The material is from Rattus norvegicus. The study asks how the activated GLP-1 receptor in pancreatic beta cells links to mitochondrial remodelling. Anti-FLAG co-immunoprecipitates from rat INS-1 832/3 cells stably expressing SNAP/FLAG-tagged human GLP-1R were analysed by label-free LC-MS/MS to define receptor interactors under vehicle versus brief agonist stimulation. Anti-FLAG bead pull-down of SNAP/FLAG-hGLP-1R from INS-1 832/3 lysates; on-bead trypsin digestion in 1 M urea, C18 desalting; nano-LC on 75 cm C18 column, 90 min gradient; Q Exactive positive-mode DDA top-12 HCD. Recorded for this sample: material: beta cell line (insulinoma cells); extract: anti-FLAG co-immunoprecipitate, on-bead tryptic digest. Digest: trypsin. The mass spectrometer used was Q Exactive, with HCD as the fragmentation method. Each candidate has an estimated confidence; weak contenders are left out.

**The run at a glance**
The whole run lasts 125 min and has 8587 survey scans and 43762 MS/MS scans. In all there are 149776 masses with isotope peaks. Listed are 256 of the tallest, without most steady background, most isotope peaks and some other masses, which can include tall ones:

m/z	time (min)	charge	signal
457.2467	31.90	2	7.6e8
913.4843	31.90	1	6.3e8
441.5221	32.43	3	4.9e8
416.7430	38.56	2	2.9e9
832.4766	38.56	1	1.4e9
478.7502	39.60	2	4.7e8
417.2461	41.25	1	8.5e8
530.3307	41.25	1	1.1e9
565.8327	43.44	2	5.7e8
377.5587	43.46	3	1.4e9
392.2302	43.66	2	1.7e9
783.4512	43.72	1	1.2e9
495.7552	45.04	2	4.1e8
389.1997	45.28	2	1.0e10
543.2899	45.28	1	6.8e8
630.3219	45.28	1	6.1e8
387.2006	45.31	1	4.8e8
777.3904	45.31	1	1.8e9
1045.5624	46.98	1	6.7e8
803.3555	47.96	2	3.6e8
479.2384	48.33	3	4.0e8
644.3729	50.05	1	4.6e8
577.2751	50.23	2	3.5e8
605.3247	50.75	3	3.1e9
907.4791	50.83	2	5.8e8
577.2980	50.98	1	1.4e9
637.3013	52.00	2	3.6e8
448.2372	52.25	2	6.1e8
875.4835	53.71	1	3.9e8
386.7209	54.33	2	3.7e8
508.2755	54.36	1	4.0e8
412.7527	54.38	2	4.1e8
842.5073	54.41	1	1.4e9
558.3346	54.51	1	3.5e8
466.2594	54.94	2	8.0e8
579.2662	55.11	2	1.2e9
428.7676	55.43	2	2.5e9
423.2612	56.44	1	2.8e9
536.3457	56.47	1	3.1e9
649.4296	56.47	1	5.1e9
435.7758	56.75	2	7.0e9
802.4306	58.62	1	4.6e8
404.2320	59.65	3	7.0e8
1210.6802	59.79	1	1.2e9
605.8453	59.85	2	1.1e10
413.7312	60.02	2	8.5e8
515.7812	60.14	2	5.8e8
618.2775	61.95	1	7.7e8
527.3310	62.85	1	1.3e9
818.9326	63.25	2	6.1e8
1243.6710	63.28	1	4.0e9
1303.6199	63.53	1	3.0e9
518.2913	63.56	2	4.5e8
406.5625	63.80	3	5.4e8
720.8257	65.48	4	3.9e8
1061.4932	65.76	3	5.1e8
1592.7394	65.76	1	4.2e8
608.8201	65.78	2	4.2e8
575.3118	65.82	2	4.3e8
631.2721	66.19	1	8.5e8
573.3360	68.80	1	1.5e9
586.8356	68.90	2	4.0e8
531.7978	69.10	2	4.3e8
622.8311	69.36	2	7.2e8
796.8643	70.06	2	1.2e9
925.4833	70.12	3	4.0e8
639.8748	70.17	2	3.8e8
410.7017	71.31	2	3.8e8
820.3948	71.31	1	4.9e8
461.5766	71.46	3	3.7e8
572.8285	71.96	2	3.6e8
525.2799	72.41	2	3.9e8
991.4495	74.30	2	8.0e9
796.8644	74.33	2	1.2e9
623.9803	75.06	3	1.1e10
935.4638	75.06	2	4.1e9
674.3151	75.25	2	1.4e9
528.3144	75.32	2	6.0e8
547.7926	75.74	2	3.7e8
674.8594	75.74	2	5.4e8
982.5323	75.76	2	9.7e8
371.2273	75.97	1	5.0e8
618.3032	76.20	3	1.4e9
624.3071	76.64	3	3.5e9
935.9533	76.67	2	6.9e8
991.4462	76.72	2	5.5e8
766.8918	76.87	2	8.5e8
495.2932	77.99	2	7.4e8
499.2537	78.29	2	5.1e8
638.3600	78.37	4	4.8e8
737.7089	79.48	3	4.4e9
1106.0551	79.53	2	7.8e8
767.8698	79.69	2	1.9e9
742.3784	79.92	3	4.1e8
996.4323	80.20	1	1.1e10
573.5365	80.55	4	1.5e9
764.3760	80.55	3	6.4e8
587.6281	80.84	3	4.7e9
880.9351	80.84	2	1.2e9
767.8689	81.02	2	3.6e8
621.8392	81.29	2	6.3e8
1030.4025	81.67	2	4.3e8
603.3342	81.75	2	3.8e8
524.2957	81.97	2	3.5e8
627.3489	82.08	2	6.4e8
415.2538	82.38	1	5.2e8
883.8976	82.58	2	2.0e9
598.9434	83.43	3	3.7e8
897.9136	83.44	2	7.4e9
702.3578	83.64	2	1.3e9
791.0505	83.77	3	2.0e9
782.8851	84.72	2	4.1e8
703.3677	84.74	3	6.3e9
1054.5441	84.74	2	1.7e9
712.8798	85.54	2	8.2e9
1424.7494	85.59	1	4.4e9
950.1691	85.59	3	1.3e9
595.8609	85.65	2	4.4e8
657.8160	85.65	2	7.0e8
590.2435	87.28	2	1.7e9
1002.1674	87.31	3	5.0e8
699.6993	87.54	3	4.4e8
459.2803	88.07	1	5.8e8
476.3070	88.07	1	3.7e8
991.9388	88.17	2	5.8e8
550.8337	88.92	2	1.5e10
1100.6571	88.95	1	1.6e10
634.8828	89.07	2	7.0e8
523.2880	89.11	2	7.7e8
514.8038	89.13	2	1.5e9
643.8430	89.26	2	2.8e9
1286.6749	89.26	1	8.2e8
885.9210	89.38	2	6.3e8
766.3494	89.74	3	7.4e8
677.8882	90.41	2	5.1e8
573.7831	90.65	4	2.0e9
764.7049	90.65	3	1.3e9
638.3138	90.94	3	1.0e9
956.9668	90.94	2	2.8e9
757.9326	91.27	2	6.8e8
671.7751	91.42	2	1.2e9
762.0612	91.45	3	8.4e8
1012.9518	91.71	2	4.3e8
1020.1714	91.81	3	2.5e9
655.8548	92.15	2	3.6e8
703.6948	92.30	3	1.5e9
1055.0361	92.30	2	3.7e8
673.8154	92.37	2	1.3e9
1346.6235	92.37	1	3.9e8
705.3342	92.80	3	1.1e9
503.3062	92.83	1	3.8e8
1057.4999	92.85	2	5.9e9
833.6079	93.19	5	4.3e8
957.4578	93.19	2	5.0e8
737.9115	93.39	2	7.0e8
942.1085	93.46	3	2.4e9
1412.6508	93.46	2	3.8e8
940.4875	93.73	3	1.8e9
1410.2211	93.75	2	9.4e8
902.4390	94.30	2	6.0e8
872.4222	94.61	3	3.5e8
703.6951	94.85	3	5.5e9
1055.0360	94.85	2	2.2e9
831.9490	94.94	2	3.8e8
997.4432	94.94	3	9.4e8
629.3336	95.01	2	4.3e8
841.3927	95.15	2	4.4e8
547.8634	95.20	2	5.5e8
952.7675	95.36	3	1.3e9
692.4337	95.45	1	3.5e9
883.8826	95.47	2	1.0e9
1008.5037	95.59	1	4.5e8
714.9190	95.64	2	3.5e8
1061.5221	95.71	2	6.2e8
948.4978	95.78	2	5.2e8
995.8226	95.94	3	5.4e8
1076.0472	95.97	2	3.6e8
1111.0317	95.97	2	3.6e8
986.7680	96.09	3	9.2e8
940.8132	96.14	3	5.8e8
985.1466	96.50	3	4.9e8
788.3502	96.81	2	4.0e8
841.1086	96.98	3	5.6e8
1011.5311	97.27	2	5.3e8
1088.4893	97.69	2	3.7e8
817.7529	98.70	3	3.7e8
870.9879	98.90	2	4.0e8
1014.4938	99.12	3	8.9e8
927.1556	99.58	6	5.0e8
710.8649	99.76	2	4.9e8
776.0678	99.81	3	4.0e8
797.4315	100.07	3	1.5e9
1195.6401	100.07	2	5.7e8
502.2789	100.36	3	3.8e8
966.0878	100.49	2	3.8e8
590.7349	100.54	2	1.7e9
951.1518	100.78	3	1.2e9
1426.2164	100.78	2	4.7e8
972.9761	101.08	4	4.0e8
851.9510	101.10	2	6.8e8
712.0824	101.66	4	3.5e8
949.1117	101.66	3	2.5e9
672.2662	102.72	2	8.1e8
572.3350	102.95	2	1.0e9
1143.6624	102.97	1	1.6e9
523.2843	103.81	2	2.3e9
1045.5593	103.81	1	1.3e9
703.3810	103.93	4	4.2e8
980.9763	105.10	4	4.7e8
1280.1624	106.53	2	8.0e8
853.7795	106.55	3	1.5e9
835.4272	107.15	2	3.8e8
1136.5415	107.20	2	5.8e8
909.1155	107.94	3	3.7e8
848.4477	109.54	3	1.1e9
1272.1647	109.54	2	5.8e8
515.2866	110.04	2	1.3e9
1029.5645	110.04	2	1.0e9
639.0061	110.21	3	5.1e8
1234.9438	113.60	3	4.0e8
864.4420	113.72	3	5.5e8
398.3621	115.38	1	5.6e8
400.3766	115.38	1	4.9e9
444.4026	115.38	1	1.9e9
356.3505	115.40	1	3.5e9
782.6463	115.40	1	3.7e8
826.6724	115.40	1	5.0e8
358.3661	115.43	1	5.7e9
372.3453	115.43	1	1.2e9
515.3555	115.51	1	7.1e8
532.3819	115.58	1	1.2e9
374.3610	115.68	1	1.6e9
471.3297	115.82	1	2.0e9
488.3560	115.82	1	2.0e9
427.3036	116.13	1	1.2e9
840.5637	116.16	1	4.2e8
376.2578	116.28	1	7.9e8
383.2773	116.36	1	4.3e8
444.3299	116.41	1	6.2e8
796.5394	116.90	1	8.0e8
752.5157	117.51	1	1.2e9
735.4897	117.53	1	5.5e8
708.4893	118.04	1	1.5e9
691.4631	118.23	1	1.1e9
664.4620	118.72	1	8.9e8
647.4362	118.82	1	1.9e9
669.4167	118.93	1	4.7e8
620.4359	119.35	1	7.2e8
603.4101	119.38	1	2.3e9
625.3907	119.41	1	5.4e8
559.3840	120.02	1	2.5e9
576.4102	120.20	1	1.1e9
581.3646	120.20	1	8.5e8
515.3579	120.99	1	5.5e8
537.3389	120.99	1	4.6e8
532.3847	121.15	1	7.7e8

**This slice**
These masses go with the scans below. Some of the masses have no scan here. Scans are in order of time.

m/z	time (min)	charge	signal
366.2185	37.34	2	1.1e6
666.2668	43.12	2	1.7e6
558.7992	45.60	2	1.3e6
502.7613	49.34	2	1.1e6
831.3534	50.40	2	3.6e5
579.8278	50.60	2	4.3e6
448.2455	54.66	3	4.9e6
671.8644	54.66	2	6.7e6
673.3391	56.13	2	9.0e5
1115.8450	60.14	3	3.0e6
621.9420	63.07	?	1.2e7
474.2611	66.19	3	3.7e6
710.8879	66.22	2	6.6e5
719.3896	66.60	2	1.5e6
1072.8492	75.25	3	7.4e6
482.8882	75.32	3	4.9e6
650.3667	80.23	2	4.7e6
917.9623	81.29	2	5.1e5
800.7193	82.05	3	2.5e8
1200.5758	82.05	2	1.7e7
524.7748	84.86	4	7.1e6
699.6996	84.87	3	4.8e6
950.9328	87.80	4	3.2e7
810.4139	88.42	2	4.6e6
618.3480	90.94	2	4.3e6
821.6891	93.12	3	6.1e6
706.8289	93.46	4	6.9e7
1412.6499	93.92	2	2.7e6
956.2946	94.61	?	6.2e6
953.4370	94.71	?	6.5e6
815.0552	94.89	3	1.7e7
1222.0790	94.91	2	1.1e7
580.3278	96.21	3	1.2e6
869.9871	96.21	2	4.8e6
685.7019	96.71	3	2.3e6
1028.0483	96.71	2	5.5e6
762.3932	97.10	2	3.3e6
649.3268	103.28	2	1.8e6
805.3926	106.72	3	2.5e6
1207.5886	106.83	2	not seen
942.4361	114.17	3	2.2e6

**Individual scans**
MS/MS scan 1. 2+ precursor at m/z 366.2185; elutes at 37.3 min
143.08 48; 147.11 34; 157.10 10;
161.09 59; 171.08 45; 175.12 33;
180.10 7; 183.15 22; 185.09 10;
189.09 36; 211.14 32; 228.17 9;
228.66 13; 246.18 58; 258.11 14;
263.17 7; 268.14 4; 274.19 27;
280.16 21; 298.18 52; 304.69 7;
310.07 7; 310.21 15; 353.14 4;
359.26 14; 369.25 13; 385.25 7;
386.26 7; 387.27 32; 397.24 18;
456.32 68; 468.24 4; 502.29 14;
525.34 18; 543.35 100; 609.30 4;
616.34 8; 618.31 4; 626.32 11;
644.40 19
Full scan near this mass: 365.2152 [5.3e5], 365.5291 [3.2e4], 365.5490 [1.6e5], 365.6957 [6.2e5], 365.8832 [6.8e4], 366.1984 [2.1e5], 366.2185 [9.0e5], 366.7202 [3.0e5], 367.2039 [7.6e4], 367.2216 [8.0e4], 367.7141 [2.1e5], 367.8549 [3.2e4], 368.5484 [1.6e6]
Proposed sequence: STSLPVK (75%) or STSPLVK (20%)
The order of two neighbouring residues is in doubt.
Peaks accounted for, assuming the first:
147.11  y_1
246.18  y_2
456.32  y_4
228.66  y_4^2+
543.35  y_5
644.40  y_6
189.09  b_2
228.17  y_2-H2O
525.34  y_5-H2O
263.17  y_5-H2O^2+
171.08  b_2-H2O
258.11  b_3-H2O
468.24  b_5-H2O
161.09  a_2
183.15  int LP-CO
211.14  int LP
280.16  int SLP-H2O
298.18  int SLP
310.21  int LPV
397.24  int SLPV

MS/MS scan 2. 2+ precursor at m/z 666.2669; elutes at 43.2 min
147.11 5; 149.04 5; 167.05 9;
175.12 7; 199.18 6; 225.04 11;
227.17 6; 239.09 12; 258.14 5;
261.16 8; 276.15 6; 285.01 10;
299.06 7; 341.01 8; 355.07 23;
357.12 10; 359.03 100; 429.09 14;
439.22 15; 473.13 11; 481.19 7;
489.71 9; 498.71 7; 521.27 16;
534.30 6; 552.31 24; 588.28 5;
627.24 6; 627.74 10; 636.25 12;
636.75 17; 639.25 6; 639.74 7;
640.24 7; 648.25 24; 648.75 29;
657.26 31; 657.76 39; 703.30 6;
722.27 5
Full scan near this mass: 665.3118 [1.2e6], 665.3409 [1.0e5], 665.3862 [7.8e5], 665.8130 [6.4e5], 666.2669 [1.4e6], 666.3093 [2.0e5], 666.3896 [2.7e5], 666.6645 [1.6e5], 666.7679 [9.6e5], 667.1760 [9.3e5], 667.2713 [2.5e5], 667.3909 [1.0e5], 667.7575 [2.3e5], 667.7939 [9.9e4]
Proposed sequence: GYDDRDYYSR, carrying a sodium ion in place of a proton (+21.982 Da) at an undetermined site (40%)
Peaks accounted for:
175.12  y_1
588.28  y_4
703.30  y_5
473.13  b_4
657.26  prec-H2O^2+
657.76  prec-NH3^2+

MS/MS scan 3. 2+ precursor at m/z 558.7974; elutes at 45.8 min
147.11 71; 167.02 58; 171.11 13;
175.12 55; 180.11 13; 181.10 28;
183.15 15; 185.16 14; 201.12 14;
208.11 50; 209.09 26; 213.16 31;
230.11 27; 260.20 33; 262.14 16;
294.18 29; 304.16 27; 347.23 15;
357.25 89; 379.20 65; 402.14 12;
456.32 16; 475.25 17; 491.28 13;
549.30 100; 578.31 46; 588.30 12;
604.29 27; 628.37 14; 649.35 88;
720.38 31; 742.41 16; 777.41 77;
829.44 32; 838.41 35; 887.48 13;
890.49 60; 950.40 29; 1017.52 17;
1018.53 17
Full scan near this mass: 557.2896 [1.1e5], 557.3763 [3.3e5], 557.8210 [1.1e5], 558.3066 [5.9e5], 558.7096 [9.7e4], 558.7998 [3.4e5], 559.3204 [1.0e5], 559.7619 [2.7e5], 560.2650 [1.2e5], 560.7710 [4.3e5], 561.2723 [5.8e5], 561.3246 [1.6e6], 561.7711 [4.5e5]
Proposed sequence: VSTSNGDVPLK (99%)
Peaks accounted for:
147.11  y_1
260.20  y_2
357.25  y_3
456.32  y_4
628.37  y_6
742.41  y_7
829.44  y_8
1017.52  y_10
1018.53  y_10 isotope

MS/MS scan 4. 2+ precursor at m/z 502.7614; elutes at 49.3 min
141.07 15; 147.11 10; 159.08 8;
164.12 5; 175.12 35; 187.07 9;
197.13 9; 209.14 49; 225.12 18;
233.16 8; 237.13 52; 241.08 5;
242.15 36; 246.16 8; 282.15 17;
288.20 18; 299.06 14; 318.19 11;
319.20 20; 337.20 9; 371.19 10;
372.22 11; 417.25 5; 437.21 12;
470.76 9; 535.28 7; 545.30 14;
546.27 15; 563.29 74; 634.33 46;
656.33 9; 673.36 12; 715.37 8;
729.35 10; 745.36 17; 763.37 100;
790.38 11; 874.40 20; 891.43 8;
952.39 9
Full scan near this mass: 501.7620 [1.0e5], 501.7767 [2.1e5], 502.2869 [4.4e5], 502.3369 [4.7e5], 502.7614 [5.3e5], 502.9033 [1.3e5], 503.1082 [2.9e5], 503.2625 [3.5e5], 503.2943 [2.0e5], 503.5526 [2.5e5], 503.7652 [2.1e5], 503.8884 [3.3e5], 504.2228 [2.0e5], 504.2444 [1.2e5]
Proposed sequence: LQEAPGSFR (99%)
Peaks accounted for:
175.12  y_1
563.29  y_5
282.15  y_5^2+
634.33  y_6
763.37  y_7
891.43  y_8
242.15  b_2
371.19  b_3
546.27  y_5-NH3
745.36  y_7-H2O
874.40  y_8-NH3
437.21  y_8-H2O^2+
225.12  b_2-NH3

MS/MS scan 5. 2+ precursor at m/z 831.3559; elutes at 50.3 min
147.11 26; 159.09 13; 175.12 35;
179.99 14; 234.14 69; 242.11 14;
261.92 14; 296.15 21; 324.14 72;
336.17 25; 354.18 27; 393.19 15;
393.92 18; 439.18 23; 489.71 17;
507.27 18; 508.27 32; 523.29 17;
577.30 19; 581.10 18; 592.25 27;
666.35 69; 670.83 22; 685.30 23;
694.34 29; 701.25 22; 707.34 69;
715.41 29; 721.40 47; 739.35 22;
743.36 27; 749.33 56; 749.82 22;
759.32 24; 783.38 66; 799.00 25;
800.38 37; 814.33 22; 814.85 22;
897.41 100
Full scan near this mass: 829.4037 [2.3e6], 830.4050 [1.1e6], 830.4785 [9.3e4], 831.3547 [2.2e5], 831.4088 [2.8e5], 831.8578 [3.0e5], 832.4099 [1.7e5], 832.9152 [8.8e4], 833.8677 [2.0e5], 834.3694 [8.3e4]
Proposed sequence: none found

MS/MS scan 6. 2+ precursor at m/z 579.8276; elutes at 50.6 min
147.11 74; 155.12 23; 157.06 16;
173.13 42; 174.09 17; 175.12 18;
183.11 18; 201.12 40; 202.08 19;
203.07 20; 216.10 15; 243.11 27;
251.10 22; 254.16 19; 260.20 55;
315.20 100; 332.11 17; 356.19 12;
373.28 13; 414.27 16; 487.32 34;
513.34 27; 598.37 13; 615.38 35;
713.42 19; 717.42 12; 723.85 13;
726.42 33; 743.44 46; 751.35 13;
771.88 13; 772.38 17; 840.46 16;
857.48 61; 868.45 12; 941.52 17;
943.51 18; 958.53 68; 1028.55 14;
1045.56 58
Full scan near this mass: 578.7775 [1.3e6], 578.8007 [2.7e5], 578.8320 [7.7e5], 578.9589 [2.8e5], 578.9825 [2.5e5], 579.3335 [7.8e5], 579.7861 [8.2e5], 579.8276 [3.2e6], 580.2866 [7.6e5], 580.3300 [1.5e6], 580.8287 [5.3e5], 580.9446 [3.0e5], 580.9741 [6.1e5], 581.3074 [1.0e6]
Proposed sequence: LSTNQQNILK (99%)
Peaks accounted for:
147.11  y_1
260.20  y_2
373.28  y_3
487.32  y_4
615.38  y_5
743.44  y_6
857.48  y_7
958.53  y_8
1045.56  y_9
201.12  b_2
726.42  y_6-NH3
840.46  y_7-NH3
183.11  b_2-H2O
173.13  a_2
216.10  int TN
243.11  int NQ
356.19  int QNI

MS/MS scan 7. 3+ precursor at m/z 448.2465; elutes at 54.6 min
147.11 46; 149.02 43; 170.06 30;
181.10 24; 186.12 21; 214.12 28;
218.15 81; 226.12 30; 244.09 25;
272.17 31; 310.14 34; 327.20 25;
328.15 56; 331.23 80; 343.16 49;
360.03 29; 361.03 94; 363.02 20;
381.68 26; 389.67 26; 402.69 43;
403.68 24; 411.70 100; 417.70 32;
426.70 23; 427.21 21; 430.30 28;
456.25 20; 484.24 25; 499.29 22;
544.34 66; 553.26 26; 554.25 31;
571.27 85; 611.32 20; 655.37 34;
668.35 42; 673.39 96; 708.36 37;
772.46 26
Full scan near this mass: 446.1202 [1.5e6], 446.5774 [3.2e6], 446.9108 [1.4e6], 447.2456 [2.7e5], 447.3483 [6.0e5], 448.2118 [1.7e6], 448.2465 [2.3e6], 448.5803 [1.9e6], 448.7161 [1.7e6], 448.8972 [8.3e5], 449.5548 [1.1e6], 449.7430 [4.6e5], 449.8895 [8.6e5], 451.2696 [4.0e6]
Proposed sequence: DKPTEVENVLAK (99%)
Peaks accounted for:
147.11  y_1
218.15  y_2
331.23  y_3
430.30  y_4
544.34  y_5
673.39  y_6
772.46  y_7
571.27  b_5
655.37  y_6-H2O
226.12  b_2-H2O
553.26  b_5-H2O
554.25  b_5-NH3
310.14  int PTE-H2O
327.20  int KPT
328.15  int PTE
343.16  int VEN
456.25  int KPTE

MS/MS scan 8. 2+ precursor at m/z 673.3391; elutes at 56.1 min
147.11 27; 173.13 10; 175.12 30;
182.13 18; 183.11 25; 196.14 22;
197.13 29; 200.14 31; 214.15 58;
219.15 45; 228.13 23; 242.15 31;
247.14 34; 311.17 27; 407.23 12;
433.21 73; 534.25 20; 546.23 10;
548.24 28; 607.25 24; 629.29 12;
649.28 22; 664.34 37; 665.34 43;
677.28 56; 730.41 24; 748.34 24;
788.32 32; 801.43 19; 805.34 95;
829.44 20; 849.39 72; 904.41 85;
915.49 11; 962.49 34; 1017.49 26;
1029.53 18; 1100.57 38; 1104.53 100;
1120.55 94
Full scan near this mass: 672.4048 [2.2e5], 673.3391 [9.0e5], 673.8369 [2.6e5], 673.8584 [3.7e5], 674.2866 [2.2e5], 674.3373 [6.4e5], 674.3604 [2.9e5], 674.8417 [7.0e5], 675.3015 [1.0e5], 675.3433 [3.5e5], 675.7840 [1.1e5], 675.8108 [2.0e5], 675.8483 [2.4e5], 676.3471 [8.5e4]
Proposed sequence: QLSLVQEDGSNR (99%)
Peaks accounted for:
175.12  y_1
433.21  y_4
548.24  y_5
677.28  y_6
805.34  y_7
904.41  y_8
1017.49  y_9
1104.53  y_10
242.15  b_2
788.32  y_7-NH3
311.17  b_3-H2O
214.15  a_2
664.34  prec-H2O^2+
200.14  int VQ-CO
228.13  int VQ

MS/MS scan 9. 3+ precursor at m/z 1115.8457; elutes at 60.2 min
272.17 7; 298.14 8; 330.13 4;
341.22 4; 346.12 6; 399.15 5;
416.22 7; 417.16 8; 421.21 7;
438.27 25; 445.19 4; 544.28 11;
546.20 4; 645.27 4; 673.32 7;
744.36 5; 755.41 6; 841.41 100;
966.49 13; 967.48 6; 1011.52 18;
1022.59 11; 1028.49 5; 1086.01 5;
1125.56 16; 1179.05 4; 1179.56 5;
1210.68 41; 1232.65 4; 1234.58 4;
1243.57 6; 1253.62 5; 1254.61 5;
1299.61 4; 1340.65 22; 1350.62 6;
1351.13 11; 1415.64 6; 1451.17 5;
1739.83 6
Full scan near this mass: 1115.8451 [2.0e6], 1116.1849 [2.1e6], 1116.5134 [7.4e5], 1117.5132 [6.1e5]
Proposed sequence: VSEEAESQQ(+0.98)WDTSKGDQVSQNGLPAEQGSPR (80%) or VSEEAESQ(+0.98)QWDTSKGDQVSQNGLPAEQGSPR (10%) or VSEEAESQQWDTSKGDQVSQNGLPAEQGSPR picked at isotope +1 (5%)
Peaks accounted for, assuming the first:
272.17  y_2
416.22  y_4
544.28  y_5
673.32  y_6
744.36  y_7
841.41  y_8
421.21  y_8^2+
1011.52  y_10
1125.56  y_11
1253.62  y_12
1340.65  y_13
1739.83  y_17
1028.49  y_20^2+
1086.01  y_21^2+
1179.05  y_22^2+
1243.57  y_23^2+
1351.13  y_25^2+
1415.64  y_26^2+
1451.17  y_27^2+
445.19  b_4
645.27  b_6
1234.58  y_23-H2O^2+
298.14  b_3-H2O
330.13  int EEA
346.12  int SEE

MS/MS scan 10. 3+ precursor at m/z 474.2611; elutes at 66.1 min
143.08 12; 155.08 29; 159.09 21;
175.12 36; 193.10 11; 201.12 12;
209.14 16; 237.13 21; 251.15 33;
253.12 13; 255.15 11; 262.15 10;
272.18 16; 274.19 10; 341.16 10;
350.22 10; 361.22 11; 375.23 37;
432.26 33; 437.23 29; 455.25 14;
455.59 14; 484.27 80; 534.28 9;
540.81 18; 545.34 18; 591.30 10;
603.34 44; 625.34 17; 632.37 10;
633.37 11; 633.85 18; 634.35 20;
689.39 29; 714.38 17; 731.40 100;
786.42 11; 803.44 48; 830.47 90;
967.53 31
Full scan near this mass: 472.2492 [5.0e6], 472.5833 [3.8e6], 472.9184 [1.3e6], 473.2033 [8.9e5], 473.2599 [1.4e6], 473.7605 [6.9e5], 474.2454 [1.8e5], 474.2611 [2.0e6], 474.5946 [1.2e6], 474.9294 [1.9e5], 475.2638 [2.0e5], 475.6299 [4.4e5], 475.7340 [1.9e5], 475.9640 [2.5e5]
Proposed sequence: GPWLHVQEVTVR (99%)
Peaks accounted for:
175.12  y_1
274.19  y_2
375.23  y_3
603.34  y_5
731.40  y_6
830.47  y_7
967.53  y_8
484.27  y_8^2+
540.81  y_9^2+
633.85  y_10^2+
455.25  y_11^3+
155.08  b_2
341.16  b_3
591.30  b_5
714.38  y_6-NH3
625.34  y_10-NH3^2+
201.12  int VT
209.14  int HV-CO
237.13  int HV
251.15  int LH
350.22  int LHV
437.23  int WLH
534.28  int PWLH
159.09  imm. W
455.59  y_11^3+ isotope
634.35  y_10^2+ isotope

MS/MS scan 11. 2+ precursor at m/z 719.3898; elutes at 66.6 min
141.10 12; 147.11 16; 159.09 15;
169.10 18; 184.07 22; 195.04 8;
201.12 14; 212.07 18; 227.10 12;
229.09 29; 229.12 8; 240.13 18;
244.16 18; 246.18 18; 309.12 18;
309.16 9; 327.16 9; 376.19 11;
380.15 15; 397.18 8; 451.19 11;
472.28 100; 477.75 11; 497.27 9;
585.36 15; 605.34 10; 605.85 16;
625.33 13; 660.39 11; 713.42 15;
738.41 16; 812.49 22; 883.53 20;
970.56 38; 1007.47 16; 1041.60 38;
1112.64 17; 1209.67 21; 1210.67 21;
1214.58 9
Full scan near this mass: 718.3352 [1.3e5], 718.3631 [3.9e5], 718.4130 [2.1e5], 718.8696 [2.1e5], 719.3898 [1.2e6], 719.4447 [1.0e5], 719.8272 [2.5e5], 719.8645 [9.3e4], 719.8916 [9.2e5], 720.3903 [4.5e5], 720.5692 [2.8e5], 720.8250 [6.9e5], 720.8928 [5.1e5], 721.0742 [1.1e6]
Proposed sequence: NNPAASAVQIPEVK (99%)
Peaks accounted for:
147.11  y_1
246.18  y_2
472.28  y_4
585.36  y_5
713.42  y_6
812.49  y_7
883.53  y_8
970.56  y_9
1041.60  y_10
1112.64  y_11
1209.67  y_12
605.34  y_12^2+
229.09  b_2
397.18  b_4
212.07  b_2-NH3
309.12  b_3-NH3
380.15  b_4-NH3
451.19  b_5-NH3
141.10  int PA-CO
169.10  int PA
201.12  int EV-CO
227.10  int PE
229.12  int EV
240.13  int PAA
327.16  int PAAS
497.27  int PAASAV
1210.67  y_12 isotope

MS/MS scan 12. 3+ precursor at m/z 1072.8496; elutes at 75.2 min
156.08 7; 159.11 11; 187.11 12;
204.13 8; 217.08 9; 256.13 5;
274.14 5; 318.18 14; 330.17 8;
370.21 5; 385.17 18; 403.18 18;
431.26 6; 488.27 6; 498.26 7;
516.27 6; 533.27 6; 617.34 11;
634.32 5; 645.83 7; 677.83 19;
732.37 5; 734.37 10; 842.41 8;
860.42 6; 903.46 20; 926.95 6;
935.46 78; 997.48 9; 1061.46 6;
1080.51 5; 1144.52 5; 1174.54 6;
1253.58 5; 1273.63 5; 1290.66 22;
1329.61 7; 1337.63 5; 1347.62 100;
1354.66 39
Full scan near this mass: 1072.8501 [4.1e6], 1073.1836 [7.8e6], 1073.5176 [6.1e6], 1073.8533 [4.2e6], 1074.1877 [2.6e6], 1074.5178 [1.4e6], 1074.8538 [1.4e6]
Proposed sequence: no peptide assigned

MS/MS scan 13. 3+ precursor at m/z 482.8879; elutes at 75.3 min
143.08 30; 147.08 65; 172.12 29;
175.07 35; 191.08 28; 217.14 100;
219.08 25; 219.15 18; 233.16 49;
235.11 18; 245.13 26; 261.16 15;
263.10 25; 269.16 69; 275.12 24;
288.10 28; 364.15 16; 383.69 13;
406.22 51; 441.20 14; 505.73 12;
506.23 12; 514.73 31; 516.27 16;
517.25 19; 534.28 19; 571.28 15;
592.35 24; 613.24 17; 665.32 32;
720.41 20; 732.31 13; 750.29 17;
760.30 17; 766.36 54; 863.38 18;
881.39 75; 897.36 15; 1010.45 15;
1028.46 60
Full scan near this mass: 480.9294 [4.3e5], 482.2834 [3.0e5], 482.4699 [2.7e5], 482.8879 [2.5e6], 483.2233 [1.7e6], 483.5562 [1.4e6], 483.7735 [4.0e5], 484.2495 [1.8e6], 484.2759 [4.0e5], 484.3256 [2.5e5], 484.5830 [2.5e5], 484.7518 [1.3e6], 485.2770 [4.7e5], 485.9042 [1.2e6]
Proposed sequence: SSMLFDTMQHHL (99%)
Peaks accounted for:
269.16  y_2
406.22  y_3
665.32  y_5
766.36  y_6
383.69  y_6^2+
881.39  y_7
441.20  y_7^2+
1028.46  y_8
514.73  y_8^2+
571.28  y_9^2+
175.07  b_2
516.27  y_4-H2O
517.25  y_4-NH3
863.38  y_7-H2O
1010.45  y_8-H2O
505.73  y_8-H2O^2+
288.10  b_3-H2O
147.08  a_2
191.08  int SM-CO
217.14  int ML-CO
219.08  int SM
233.16  int LF-CO
235.11  int FD-CO
245.13  int ML
261.16  int LF
263.10  int FD
275.12  int HH
364.15  int FDT
506.23  y_8-H2O^2+ isotope

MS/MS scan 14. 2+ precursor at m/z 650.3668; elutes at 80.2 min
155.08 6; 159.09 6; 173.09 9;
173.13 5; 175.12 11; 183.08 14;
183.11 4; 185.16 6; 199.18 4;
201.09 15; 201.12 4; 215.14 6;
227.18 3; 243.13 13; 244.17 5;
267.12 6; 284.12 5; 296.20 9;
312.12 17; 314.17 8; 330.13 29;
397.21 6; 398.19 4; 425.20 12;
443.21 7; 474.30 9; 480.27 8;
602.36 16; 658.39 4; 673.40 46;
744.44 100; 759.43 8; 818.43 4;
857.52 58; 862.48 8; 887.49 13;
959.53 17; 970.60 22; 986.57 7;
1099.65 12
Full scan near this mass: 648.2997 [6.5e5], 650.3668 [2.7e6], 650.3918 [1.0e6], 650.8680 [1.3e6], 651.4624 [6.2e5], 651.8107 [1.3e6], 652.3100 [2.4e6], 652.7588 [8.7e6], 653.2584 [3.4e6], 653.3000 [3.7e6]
Proposed sequence: EAELLAAQSLVR (99%)
Peaks accounted for:
175.12  y_1
474.30  y_4
602.36  y_5
673.40  y_6
744.44  y_7
857.52  y_8
970.60  y_9
1099.65  y_10
201.09  b_2
330.13  b_3
443.21  b_4
183.08  b_2-H2O
312.12  b_3-H2O
425.20  b_4-H2O
173.09  a_2
173.13  int SL-CO
183.11  int SL-H2O
199.18  int LL-CO
201.12  int SL
215.14  int EL-CO
227.18  int LL
243.13  int EL
314.17  int AEL

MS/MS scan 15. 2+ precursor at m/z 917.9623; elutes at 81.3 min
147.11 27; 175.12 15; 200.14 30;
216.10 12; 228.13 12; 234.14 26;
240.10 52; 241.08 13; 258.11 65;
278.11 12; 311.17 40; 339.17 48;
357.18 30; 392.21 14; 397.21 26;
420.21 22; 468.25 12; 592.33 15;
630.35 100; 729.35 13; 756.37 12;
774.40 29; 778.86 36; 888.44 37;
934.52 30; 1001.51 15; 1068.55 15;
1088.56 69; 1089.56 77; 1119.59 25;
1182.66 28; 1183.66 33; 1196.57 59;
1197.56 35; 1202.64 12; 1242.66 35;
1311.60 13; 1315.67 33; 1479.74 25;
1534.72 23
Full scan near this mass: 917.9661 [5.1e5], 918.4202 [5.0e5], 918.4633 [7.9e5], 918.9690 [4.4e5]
Proposed sequence: EQVYNISINGSPLADSK (99%)
Peaks accounted for:
147.11  y_1
234.14  y_2
420.21  y_4
630.35  y_6
774.40  y_8
888.44  y_9
1088.56  y_11
258.11  b_2
357.18  b_3
240.10  b_2-H2O
241.08  b_2-NH3
339.17  b_3-H2O
729.35  b_6-H2O
200.14  int QV-CO
228.13  int QV
278.11  int YN
397.21  int PLAD
1089.56  y_11 isotope

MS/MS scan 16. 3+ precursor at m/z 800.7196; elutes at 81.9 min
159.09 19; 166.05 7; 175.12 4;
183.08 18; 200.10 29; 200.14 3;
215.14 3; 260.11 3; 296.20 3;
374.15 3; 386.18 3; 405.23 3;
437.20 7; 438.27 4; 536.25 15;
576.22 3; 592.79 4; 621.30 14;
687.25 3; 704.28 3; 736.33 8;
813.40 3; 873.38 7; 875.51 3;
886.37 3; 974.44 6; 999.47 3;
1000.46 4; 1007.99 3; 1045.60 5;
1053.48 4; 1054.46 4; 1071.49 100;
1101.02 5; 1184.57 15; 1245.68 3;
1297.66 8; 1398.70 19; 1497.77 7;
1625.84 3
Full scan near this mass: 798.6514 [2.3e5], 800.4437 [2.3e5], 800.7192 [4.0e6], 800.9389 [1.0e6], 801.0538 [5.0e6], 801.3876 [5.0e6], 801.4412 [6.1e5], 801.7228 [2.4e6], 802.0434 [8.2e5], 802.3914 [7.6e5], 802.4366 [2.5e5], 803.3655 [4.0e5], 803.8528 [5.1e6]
Proposed sequence: AQWGSNMQVTLIPTHDSEVMR (99%)
Peaks accounted for:
175.12  y_1
405.23  y_3
621.30  y_5
736.33  y_6
873.38  y_7
437.20  y_7^2+
974.44  y_8
1071.49  y_9
536.25  y_9^2+
1184.57  y_10
592.79  y_10^2+
1297.66  y_11
1398.70  y_12
1497.77  y_13
1625.84  y_14
1007.99  y_18^2+
1101.02  y_19^2+
200.10  b_2
386.18  b_3
1053.48  y_9-H2O
1054.46  y_9-NH3
999.47  y_18-NH3^2+
183.08  b_2-NH3
215.14  int TL
260.11  int MQ
374.15  int NMQ
159.09  imm. W

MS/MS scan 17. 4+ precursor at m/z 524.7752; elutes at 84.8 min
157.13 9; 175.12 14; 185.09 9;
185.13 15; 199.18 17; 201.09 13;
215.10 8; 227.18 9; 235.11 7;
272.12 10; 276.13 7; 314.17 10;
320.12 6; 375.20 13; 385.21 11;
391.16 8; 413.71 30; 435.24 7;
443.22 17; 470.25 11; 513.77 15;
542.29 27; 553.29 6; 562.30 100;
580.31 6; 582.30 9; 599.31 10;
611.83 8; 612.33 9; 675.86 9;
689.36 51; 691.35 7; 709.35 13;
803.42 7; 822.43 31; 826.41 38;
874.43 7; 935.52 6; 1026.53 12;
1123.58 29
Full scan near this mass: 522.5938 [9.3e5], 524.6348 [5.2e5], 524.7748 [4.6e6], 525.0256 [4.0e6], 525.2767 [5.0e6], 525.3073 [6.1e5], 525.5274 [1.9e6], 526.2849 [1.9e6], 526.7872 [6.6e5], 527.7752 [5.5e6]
Proposed sequence: LAEAVDFGAVPSLHFVHMR (99%)
Peaks accounted for:
175.12  y_1
443.22  y_3
542.29  y_4
689.36  y_5
826.41  y_6
413.71  y_6^2+
470.25  y_7^2+
1026.53  y_8
513.77  y_8^2+
1123.58  y_9
562.30  y_9^2+
375.20  y_9^3+
611.83  y_10^2+
675.86  y_12^2+
185.13  b_2
314.17  b_3
385.21  b_4
599.31  b_6
874.43  b_9
553.29  y_9-H2O^2+
157.13  a_2
185.09  int PS
201.09  int AE
215.10  int VD
272.12  int AEA
276.13  int FGA
320.12  int DFG
391.16  int DFGA
435.24  int PSLH
582.30  int PSLHF
612.33  y_10^2+ isotope

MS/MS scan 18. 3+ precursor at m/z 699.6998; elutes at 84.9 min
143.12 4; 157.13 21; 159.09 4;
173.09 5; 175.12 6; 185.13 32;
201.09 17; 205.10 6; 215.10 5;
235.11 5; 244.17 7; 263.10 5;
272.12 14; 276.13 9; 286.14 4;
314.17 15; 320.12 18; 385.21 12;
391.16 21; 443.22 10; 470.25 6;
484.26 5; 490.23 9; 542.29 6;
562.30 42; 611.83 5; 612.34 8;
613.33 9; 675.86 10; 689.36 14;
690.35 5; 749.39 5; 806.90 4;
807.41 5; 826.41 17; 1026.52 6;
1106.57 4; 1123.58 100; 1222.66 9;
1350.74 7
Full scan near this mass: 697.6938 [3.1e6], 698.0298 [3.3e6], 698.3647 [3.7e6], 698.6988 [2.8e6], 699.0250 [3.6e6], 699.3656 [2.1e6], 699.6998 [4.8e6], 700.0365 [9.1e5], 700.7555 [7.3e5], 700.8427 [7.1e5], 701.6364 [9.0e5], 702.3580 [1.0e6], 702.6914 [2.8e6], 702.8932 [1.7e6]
Proposed sequence: LAEAVDFGAVPSLHFVHMR picked at isotope +1 (99%)
Peaks accounted for:
175.12  y_1
443.22  y_3
542.29  y_4
689.36  y_5
826.41  y_6
470.25  y_7^2+
1026.52  y_8
1123.58  y_9
562.30  y_9^2+
1222.66  y_10
611.83  y_10^2+
675.86  y_12^2+
749.39  y_13^2+
185.13  b_2
314.17  b_3
385.21  b_4
1106.57  y_9-NH3
157.13  a_2
173.09  int AE-CO
201.09  int AE
205.10  int FG
215.10  int VD
235.11  int DF-CO
263.10  int DF
272.12  int AEA
276.13  int FGA
286.14  int AVD
320.12  int DFG
391.16  int DFGA

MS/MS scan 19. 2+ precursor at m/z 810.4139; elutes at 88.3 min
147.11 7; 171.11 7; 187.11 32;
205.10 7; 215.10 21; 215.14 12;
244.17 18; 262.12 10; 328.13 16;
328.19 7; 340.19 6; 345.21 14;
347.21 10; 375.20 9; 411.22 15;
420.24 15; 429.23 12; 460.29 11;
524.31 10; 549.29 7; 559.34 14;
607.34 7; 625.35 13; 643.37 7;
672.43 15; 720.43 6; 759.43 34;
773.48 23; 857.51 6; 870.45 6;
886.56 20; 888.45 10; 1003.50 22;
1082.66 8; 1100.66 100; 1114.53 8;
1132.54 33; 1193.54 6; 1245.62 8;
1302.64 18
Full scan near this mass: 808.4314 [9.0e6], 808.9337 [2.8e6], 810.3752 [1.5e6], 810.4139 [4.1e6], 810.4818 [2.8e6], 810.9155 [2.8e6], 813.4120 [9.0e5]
Proposed sequence: LGFGLEDEPLETATK (99%)
Peaks accounted for:
147.11  y_1
420.24  y_4
549.29  y_5
759.43  y_7
1003.50  y_9
1132.54  y_10
1245.62  y_11
1302.64  y_12
171.11  b_2
375.20  b_4
870.45  y_8-H2O
1114.53  y_10-H2O
347.21  a_4
262.12  int GFG
340.19  int EPL

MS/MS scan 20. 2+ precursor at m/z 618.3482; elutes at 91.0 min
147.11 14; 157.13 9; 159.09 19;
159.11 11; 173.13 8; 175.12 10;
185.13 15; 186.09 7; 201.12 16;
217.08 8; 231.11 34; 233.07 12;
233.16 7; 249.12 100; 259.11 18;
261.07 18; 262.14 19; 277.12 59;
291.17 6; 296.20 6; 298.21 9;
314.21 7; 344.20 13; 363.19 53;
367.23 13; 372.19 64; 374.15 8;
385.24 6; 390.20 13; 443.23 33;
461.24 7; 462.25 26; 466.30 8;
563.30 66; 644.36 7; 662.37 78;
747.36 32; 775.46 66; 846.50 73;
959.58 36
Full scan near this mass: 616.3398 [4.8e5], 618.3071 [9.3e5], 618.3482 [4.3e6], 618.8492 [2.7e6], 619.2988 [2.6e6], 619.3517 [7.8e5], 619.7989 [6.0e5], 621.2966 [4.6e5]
Proposed sequence: EFLALVTVTDK (99%)
Peaks accounted for:
147.11  y_1
262.14  y_2
363.19  y_3
462.25  y_4
563.30  y_5
662.37  y_6
775.46  y_7
846.50  y_8
959.58  y_9
277.12  b_2
390.20  b_3
461.24  b_4
644.36  y_6-H2O
259.11  b_2-H2O
372.19  b_3-H2O
443.23  b_4-H2O
249.12  a_2
157.13  int LA-CO
173.13  int VT-CO
185.13  int LA
201.12  int VT
217.08  int TD
296.20  int LVT-H2O
298.21  int LAL
314.21  int LVT
385.24  int ALVT

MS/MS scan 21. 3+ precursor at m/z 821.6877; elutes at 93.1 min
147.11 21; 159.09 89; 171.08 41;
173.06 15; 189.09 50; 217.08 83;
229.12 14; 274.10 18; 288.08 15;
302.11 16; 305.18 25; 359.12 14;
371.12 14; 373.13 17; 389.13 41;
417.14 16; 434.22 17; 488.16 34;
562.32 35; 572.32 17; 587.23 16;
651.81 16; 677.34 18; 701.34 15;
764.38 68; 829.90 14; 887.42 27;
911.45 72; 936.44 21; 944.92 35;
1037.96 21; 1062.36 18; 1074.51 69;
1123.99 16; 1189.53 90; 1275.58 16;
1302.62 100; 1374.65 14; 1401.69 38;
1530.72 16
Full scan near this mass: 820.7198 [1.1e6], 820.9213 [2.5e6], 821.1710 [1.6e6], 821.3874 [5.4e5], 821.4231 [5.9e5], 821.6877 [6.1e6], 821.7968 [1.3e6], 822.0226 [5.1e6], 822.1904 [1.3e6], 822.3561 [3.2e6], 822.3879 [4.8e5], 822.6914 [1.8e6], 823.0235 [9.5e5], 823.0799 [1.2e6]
Proposed sequence: TDGDWDDQEVLDYFSDKESAK (99%)
Peaks accounted for:
147.11  y_1
305.18  y_3
434.22  y_4
562.32  y_5
677.34  y_6
764.38  y_7
911.45  y_8
1074.51  y_9
1189.53  y_10
1302.62  y_11
651.81  y_11^2+
1401.69  y_12
1530.72  y_13
829.90  y_14^2+
887.42  y_15^2+
944.92  y_16^2+
1037.96  y_17^2+
1123.99  y_19^2+
217.08  b_2
389.13  b_4
1062.36  b_9
371.12  b_4-H2O
189.09  a_2
173.06  int DG
229.12  int EV
288.08  int DGD
302.11  int DW
359.12  int DDQ
373.13  int DQE
417.14  int DWD
488.16  int DDQE
159.09  imm. W

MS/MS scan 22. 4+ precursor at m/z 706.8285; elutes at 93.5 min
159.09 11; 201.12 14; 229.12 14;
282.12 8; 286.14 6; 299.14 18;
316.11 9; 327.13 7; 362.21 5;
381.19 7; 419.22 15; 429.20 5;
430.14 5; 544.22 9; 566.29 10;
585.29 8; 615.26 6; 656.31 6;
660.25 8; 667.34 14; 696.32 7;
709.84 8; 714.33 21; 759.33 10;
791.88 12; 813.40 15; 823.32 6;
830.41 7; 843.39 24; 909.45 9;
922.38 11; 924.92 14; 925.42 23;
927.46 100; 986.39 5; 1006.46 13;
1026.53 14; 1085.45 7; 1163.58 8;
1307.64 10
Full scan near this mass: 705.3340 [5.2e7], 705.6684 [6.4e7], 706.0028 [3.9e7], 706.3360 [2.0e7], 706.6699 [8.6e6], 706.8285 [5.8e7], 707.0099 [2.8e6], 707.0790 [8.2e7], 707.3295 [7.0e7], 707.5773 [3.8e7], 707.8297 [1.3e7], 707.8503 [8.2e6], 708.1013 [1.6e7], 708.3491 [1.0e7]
Proposed sequence: VEAEDVGVYYCAN(+0.98)LQELPYTFGGGTK (65%) or VEAEDVGVYYCANLQ(+0.98)ELPYTFGGGTK (20%)
Peaks accounted for, assuming the first:
362.21  y_4
419.22  y_5
566.29  y_6
667.34  y_7
830.41  y_8
927.46  y_9
229.12  b_2
429.20  b_4
544.22  b_5
909.45  y_9-H2O
201.12  a_2
299.14  int YY-CO
316.11  int AED
327.13  int YY
430.14  int YYC

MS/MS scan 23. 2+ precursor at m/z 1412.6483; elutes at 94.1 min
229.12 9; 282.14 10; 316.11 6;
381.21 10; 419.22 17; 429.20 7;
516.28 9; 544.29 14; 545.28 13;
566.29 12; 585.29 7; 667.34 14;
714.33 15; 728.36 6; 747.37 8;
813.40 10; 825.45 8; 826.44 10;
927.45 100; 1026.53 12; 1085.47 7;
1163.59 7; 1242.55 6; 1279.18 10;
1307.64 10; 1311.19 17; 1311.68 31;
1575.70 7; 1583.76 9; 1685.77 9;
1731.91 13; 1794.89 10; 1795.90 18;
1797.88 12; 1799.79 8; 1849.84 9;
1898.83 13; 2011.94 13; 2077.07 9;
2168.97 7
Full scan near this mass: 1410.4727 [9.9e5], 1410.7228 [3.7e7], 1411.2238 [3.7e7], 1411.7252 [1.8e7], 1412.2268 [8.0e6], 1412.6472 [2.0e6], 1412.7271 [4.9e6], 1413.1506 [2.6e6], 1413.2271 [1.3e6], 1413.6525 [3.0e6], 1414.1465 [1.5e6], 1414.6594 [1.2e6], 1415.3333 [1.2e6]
Proposed sequence: VEAEDVGVYYCAN(+0.98)LQELPYTFGGGTK (40%) or VEAEDVGVYYCANLQ(+0.98)ELPYTFGGGTK (15%) or VEAEDVGVYYCANLQELPYTFGGGTK picked at isotope +1 (5%)
Either deamidation, or the instrument picked a heavier isotope.
Peaks accounted for, assuming the first:
419.22  y_5
566.29  y_6
667.34  y_7
927.45  y_9
229.12  b_2
429.20  b_4
282.14  b_3-H2O
316.11  int AED

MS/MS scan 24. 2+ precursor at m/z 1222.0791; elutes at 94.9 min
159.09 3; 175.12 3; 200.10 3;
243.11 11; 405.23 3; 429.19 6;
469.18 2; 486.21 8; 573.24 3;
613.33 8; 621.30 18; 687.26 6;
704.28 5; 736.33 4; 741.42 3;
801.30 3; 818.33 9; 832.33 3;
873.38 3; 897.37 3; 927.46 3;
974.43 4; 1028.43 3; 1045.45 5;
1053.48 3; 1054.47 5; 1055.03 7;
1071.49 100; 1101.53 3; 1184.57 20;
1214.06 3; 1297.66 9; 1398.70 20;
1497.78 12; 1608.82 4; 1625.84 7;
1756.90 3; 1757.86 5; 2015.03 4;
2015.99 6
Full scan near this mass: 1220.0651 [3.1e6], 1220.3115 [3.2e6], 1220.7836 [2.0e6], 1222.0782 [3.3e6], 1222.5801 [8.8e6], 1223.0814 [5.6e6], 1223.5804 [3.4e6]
Relative to scan 16, the neutral mass is about 43.01 Da heavier. The peaks in common include that scan's y_6, y_7, y_9, y_10, y_11, y_12, y_13 and y_14. Moved by the same mass: scan 16's b_2 to 243.11, b_3 to 429.19.
Proposed sequence: (+43.01)-AQWGSNMQVTLIPTHDSEVMR (80%)
Peaks accounted for:
175.12  y_1
405.23  y_3
621.30  y_5
736.33  y_6
873.38  y_7
1071.49  y_9
1184.57  y_10
1297.66  y_11
1398.70  y_12
1497.78  y_13
1625.84  y_14
243.11  b_2
429.19  b_3
486.21  b_4
573.24  b_5
818.33  b_7
1045.45  b_9
1053.48  y_9-H2O
1054.47  y_9-NH3
927.46  y_16-NH3^2+
469.18  b_4-NH3
801.30  b_7-NH3
1028.43  b_9-NH3
159.09  imm. W

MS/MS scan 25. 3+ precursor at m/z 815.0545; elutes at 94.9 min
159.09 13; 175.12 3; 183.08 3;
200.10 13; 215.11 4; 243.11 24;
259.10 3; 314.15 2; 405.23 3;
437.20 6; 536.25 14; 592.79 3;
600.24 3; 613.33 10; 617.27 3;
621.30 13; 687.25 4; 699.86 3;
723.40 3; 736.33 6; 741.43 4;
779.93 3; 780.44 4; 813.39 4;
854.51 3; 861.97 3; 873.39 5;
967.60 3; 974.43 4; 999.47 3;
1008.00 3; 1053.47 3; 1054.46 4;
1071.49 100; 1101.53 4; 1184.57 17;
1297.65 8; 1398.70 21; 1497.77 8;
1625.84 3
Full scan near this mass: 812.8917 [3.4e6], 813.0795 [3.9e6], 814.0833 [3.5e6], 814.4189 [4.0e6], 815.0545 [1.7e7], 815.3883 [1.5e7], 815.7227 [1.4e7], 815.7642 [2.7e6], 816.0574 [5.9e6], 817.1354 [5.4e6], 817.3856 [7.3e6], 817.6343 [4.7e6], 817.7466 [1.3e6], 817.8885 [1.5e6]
Relative to scan 16, the neutral mass is about 43.00 Da heavier. Recurring here: scan 16's y_9^2+, y_10, y_10^2+, y_11, y_12, y_13, y_14 and y_18^2+. Moved by the same mass: scan 16's b_2 to 243.11.
Proposed sequence: (+43.01)-AQWGSNMQVTLIPTHDSEVMR (70%)
Peaks accounted for:
175.12  y_1
405.23  y_3
621.30  y_5
736.33  y_6
873.39  y_7
437.20  y_7^2+
974.43  y_8
1071.49  y_9
536.25  y_9^2+
1184.57  y_10
592.79  y_10^2+
1297.65  y_11
1398.70  y_12
699.86  y_12^2+
1497.77  y_13
1625.84  y_14
1008.00  y_18^2+
243.11  b_2
1053.47  y_9-H2O
1054.46  y_9-NH3
999.47  y_18-NH3^2+
215.11  a_2
259.10  int GSN
159.09  imm. W

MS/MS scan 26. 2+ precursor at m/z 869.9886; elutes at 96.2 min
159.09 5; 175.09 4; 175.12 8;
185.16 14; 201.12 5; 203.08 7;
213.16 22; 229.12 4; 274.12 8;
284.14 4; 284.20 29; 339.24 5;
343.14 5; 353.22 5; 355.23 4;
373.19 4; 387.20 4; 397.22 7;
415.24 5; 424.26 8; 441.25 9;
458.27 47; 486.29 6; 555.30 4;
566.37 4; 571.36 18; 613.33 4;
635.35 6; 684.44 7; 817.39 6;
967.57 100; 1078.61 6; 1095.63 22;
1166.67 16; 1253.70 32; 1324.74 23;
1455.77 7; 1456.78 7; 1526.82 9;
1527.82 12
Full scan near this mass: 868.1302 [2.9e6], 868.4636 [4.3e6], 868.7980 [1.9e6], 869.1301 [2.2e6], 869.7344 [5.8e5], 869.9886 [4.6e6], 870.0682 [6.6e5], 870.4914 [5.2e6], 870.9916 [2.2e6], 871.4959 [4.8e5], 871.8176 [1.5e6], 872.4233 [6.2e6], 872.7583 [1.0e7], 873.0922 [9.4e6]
Proposed sequence: LVAMASAQPWLLPSVR (99%)
Peaks accounted for:
175.12  y_1
458.27  y_4
571.36  y_5
684.44  y_6
967.57  y_8
1095.63  y_9
1166.67  y_10
1253.70  y_11
1324.74  y_12
1455.77  y_13
1526.82  y_14
213.16  b_2
284.20  b_3
415.24  b_4
441.25  y_4-NH3
1078.61  y_9-NH3
397.22  b_4-H2O
555.30  b_6-H2O
185.16  a_2
175.09  int AM-CO
203.08  int AM
274.12  int AMA
284.14  int PW
373.19  int VAMA
159.09  imm. W
1456.78  y_13 isotope
1527.82  y_14 isotope

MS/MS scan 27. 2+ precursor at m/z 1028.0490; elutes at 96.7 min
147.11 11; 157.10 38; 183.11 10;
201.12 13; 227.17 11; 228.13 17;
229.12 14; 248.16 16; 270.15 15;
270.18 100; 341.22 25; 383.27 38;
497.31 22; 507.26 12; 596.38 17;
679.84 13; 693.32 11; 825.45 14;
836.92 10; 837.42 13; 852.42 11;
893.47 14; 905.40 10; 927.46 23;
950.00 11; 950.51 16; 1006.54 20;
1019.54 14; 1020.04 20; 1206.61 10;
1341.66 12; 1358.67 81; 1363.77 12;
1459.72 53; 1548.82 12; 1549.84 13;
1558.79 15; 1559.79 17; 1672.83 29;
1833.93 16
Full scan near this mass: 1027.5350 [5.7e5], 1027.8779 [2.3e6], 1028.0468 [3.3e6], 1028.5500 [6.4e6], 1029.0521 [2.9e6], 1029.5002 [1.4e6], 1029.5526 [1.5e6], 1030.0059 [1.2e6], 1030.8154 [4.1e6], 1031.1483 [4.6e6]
Proposed sequence: (+43.01)-LLLNVTPTVRPDADQMTK (90%)
Peaks accounted for:
147.11  y_1
248.16  y_2
507.26  y_4
693.32  y_6
905.40  y_8
1358.67  y_12
679.84  y_12^2+
1459.72  y_13
1558.79  y_14
1672.83  y_15
836.92  y_15^2+
893.47  y_16^2+
950.00  y_17^2+
157.10  b_1
270.18  b_2
383.27  b_3
497.31  b_4
596.38  b_5
1548.82  b_14
1019.54  prec-NH3^2+
183.11  int VT-H2O
201.12  int VT
227.17  int LL
228.13  int LN
341.22  int LLN
837.42  y_15^2+ isotope
950.51  y_17^2+ isotope
1020.04  prec-NH3^2+ isotope
1549.84  b_14 isotope
1559.79  y_14 isotope

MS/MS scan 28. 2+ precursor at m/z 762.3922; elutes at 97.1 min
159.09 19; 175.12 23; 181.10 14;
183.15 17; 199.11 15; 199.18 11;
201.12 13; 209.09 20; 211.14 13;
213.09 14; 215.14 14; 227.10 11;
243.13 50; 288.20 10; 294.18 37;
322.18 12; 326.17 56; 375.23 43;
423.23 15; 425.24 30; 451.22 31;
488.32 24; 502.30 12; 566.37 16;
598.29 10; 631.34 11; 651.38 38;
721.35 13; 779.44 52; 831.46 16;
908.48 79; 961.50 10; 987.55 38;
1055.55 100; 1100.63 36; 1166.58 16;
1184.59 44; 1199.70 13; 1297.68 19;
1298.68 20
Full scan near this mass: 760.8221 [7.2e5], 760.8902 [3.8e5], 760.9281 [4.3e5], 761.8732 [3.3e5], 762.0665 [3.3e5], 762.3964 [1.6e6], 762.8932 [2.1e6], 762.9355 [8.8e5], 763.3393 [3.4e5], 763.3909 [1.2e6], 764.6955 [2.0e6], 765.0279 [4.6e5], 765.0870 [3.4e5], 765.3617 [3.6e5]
Proposed sequence: EPLEFEQYLSLR (99%)
Peaks accounted for:
175.12  y_1
288.20  y_2
375.23  y_3
488.32  y_4
651.38  y_5
779.44  y_6
908.48  y_7
1055.55  y_8
1184.59  y_9
1297.68  y_10
227.10  b_2
1166.58  y_9-H2O
209.09  b_2-H2O
322.18  b_3-H2O
451.22  b_4-H2O
598.29  b_5-H2O
199.11  a_2
183.15  int PL-CO
201.12  int LS
211.14  int PL
215.14  int LE-CO
243.13  int LE
1298.68  y_10 isotope

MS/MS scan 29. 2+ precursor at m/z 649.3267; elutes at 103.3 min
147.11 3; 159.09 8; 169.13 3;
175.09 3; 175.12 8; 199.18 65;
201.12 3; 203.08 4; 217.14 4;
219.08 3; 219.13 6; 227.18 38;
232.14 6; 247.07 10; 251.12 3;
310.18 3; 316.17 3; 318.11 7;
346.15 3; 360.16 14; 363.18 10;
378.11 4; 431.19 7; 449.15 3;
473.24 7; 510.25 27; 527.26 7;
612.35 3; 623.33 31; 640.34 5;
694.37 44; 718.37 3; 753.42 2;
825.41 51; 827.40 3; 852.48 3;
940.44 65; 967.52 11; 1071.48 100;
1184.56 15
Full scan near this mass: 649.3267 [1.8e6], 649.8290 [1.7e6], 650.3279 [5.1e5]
Proposed sequence: LLMDMALFMGR (99%)
Peaks accounted for:
175.12  y_1
232.14  y_2
363.18  y_3
510.25  y_4
623.33  y_5
694.37  y_6
825.41  y_7
940.44  y_8
1071.48  y_9
1184.56  y_10
227.18  b_2
473.24  b_4
346.15  y_3-NH3
199.18  a_2
175.09  int MA-CO
203.08  int MA
219.08  int MD-CO
247.07  int MD
316.17  int MAL
318.11  int DMA
360.16  int LMD
378.11  int MDM
431.19  int DMAL
449.15  int MDMA

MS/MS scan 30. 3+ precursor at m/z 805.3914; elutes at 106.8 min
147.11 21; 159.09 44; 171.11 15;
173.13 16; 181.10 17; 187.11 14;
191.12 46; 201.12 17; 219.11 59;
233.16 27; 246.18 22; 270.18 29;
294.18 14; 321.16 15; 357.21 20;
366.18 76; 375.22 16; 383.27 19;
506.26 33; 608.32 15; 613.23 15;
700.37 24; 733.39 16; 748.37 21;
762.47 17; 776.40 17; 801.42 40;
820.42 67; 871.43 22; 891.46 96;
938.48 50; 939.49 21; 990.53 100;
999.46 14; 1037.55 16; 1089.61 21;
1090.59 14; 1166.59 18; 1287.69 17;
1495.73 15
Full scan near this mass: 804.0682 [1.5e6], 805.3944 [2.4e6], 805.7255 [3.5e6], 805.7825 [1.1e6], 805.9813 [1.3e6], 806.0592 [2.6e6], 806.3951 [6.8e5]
Proposed sequence: AFFIESVCDDPTVVASNIMEVK (99%)
Peaks accounted for:
147.11  y_1
246.18  y_2
375.22  y_3
506.26  y_4
733.39  y_6
820.42  y_7
891.46  y_8
990.53  y_9
1287.69  y_12
219.11  b_2
366.18  b_3
357.21  y_3-H2O
776.40  b_7-H2O
191.12  a_2
171.11  int VA
173.13  int TV-CO
187.11  int SV
201.12  int TV
270.18  int VVA

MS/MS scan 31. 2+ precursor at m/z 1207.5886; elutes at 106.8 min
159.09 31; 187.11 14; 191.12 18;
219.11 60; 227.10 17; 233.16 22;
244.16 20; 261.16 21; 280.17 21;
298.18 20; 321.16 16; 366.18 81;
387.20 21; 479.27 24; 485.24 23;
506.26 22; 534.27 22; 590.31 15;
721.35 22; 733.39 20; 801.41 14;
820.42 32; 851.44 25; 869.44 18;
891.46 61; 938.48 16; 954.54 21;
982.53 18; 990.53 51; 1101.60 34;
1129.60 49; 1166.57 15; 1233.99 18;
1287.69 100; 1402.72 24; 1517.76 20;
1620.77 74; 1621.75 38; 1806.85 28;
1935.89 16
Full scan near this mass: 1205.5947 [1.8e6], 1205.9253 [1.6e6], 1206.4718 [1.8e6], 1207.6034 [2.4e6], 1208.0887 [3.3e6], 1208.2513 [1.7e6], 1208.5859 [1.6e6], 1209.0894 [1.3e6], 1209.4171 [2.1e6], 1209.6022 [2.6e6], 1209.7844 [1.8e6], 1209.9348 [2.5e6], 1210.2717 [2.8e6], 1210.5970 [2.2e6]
The same neutral mass as scan 30, at another charge and at about the same time. Shared peaks include scan 30's b_2, b_3, y_4, y_6, y_7, y_8, y_9 and y_12.
Proposed sequence: AFFIESVCDDPTVVASNIMEVK (99%)
Peaks accounted for:
506.26  y_4
733.39  y_6
820.42  y_7
891.46  y_8
990.53  y_9
1287.69  y_12
1402.72  y_13
1517.76  y_14
1620.77  y_15
1806.85  y_17
1935.89  y_18
219.11  b_2
366.18  b_3
479.27  b_4
590.31  b_5-H2O
191.12  a_2
187.11  int SV
233.16  int FI-CO
261.16  int FI
280.17  int PTV-H2O
298.18  int PTV

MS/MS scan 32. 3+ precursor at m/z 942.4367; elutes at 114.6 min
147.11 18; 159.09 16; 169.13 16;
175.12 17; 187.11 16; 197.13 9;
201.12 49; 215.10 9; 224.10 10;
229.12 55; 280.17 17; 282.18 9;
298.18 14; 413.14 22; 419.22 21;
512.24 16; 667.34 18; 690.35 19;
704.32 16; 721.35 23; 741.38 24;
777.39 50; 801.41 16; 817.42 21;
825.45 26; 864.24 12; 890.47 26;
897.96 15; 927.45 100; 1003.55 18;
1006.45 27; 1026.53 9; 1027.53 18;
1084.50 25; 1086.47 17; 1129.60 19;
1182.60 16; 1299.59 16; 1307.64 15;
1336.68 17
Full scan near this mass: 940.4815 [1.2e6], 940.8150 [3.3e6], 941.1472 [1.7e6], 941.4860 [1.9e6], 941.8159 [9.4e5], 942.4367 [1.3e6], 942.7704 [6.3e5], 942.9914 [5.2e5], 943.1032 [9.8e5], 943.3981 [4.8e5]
Proposed sequence: VEAEDVGVYYCAN(+0.98)LQELPYTFGGGTK picked at isotope +1 (45%) or VEAEDVGVYYCANLQ(+0.98)ELPYTFGGGTK picked at isotope +1 (10%)
Peaks accounted for, assuming the first:
147.11  y_1
419.22  y_5
667.34  y_7
927.45  y_9
229.12  b_2
201.12  a_2

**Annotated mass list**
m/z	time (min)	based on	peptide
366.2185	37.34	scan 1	STSLPVK (uncertain)
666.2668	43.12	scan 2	GYDDRDYYSR with a sodium ion in place of a proton (+21.982 Da) (unlocalised) (only a guess)
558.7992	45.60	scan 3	VSTSNGDVPLK
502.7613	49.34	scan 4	LQEAPGSFR
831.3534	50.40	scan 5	unassigned
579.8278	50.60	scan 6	LSTNQQNILK
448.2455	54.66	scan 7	DKPTEVENVLAK
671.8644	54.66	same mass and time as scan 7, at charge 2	DKPTEVENVLAK
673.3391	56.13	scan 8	QLSLVQEDGSNR
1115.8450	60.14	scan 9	VSEEAESQQ(+0.98)WDTSKGDQVSQNGLPAEQGSPR (modification uncertain)
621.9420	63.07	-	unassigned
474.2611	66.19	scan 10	GPWLHVQEVTVR
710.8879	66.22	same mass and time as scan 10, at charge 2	GPWLHVQEVTVR
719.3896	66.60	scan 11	NNPAASAVQIPEVK
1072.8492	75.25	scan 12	unassigned
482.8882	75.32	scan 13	SSMLFDTMQHHL
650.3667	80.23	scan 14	EAELLAAQSLVR
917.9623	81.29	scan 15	EQVYNISINGSPLADSK
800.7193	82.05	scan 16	AQWGSNMQVTLIPTHDSEVMR
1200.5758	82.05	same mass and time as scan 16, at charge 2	AQWGSNMQVTLIPTHDSEVMR
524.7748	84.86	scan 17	LAEAVDFGAVPSLHFVHMR
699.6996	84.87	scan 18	LAEAVDFGAVPSLHFVHMR picked at isotope +1
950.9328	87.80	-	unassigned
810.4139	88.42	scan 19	LGFGLEDEPLETATK
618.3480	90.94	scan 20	EFLALVTVTDK
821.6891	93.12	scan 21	TDGDWDDQEVLDYFSDKESAK
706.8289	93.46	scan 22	VEAEDVGVYYCAN(+0.98)LQELPYTFGGGTK (uncertain)
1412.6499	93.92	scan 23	VEAEDVGVYYCAN(+0.98)LQELPYTFGGGTK (only a guess)
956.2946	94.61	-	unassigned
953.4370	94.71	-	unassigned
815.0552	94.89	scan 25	(+43.01)-AQWGSNMQVTLIPTHDSEVMR (uncertain)
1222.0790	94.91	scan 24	(+43.01)-AQWGSNMQVTLIPTHDSEVMR (uncertain)
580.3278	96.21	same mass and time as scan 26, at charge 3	LVAMASAQPWLLPSVR
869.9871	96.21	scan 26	LVAMASAQPWLLPSVR
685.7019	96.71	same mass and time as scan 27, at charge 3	(+43.01)-LLLNVTPTVRPDADQMTK
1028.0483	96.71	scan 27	(+43.01)-LLLNVTPTVRPDADQMTK
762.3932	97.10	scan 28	EPLEFEQYLSLR
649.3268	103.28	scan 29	LLMDMALFMGR
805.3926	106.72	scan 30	AFFIESVCDDPTVVASNIMEVK
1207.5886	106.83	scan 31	AFFIESVCDDPTVVASNIMEVK
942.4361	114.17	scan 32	VEAEDVGVYYCAN(+0.98)LQELPYTFGGGTK picked at isotope +1 (only a guess)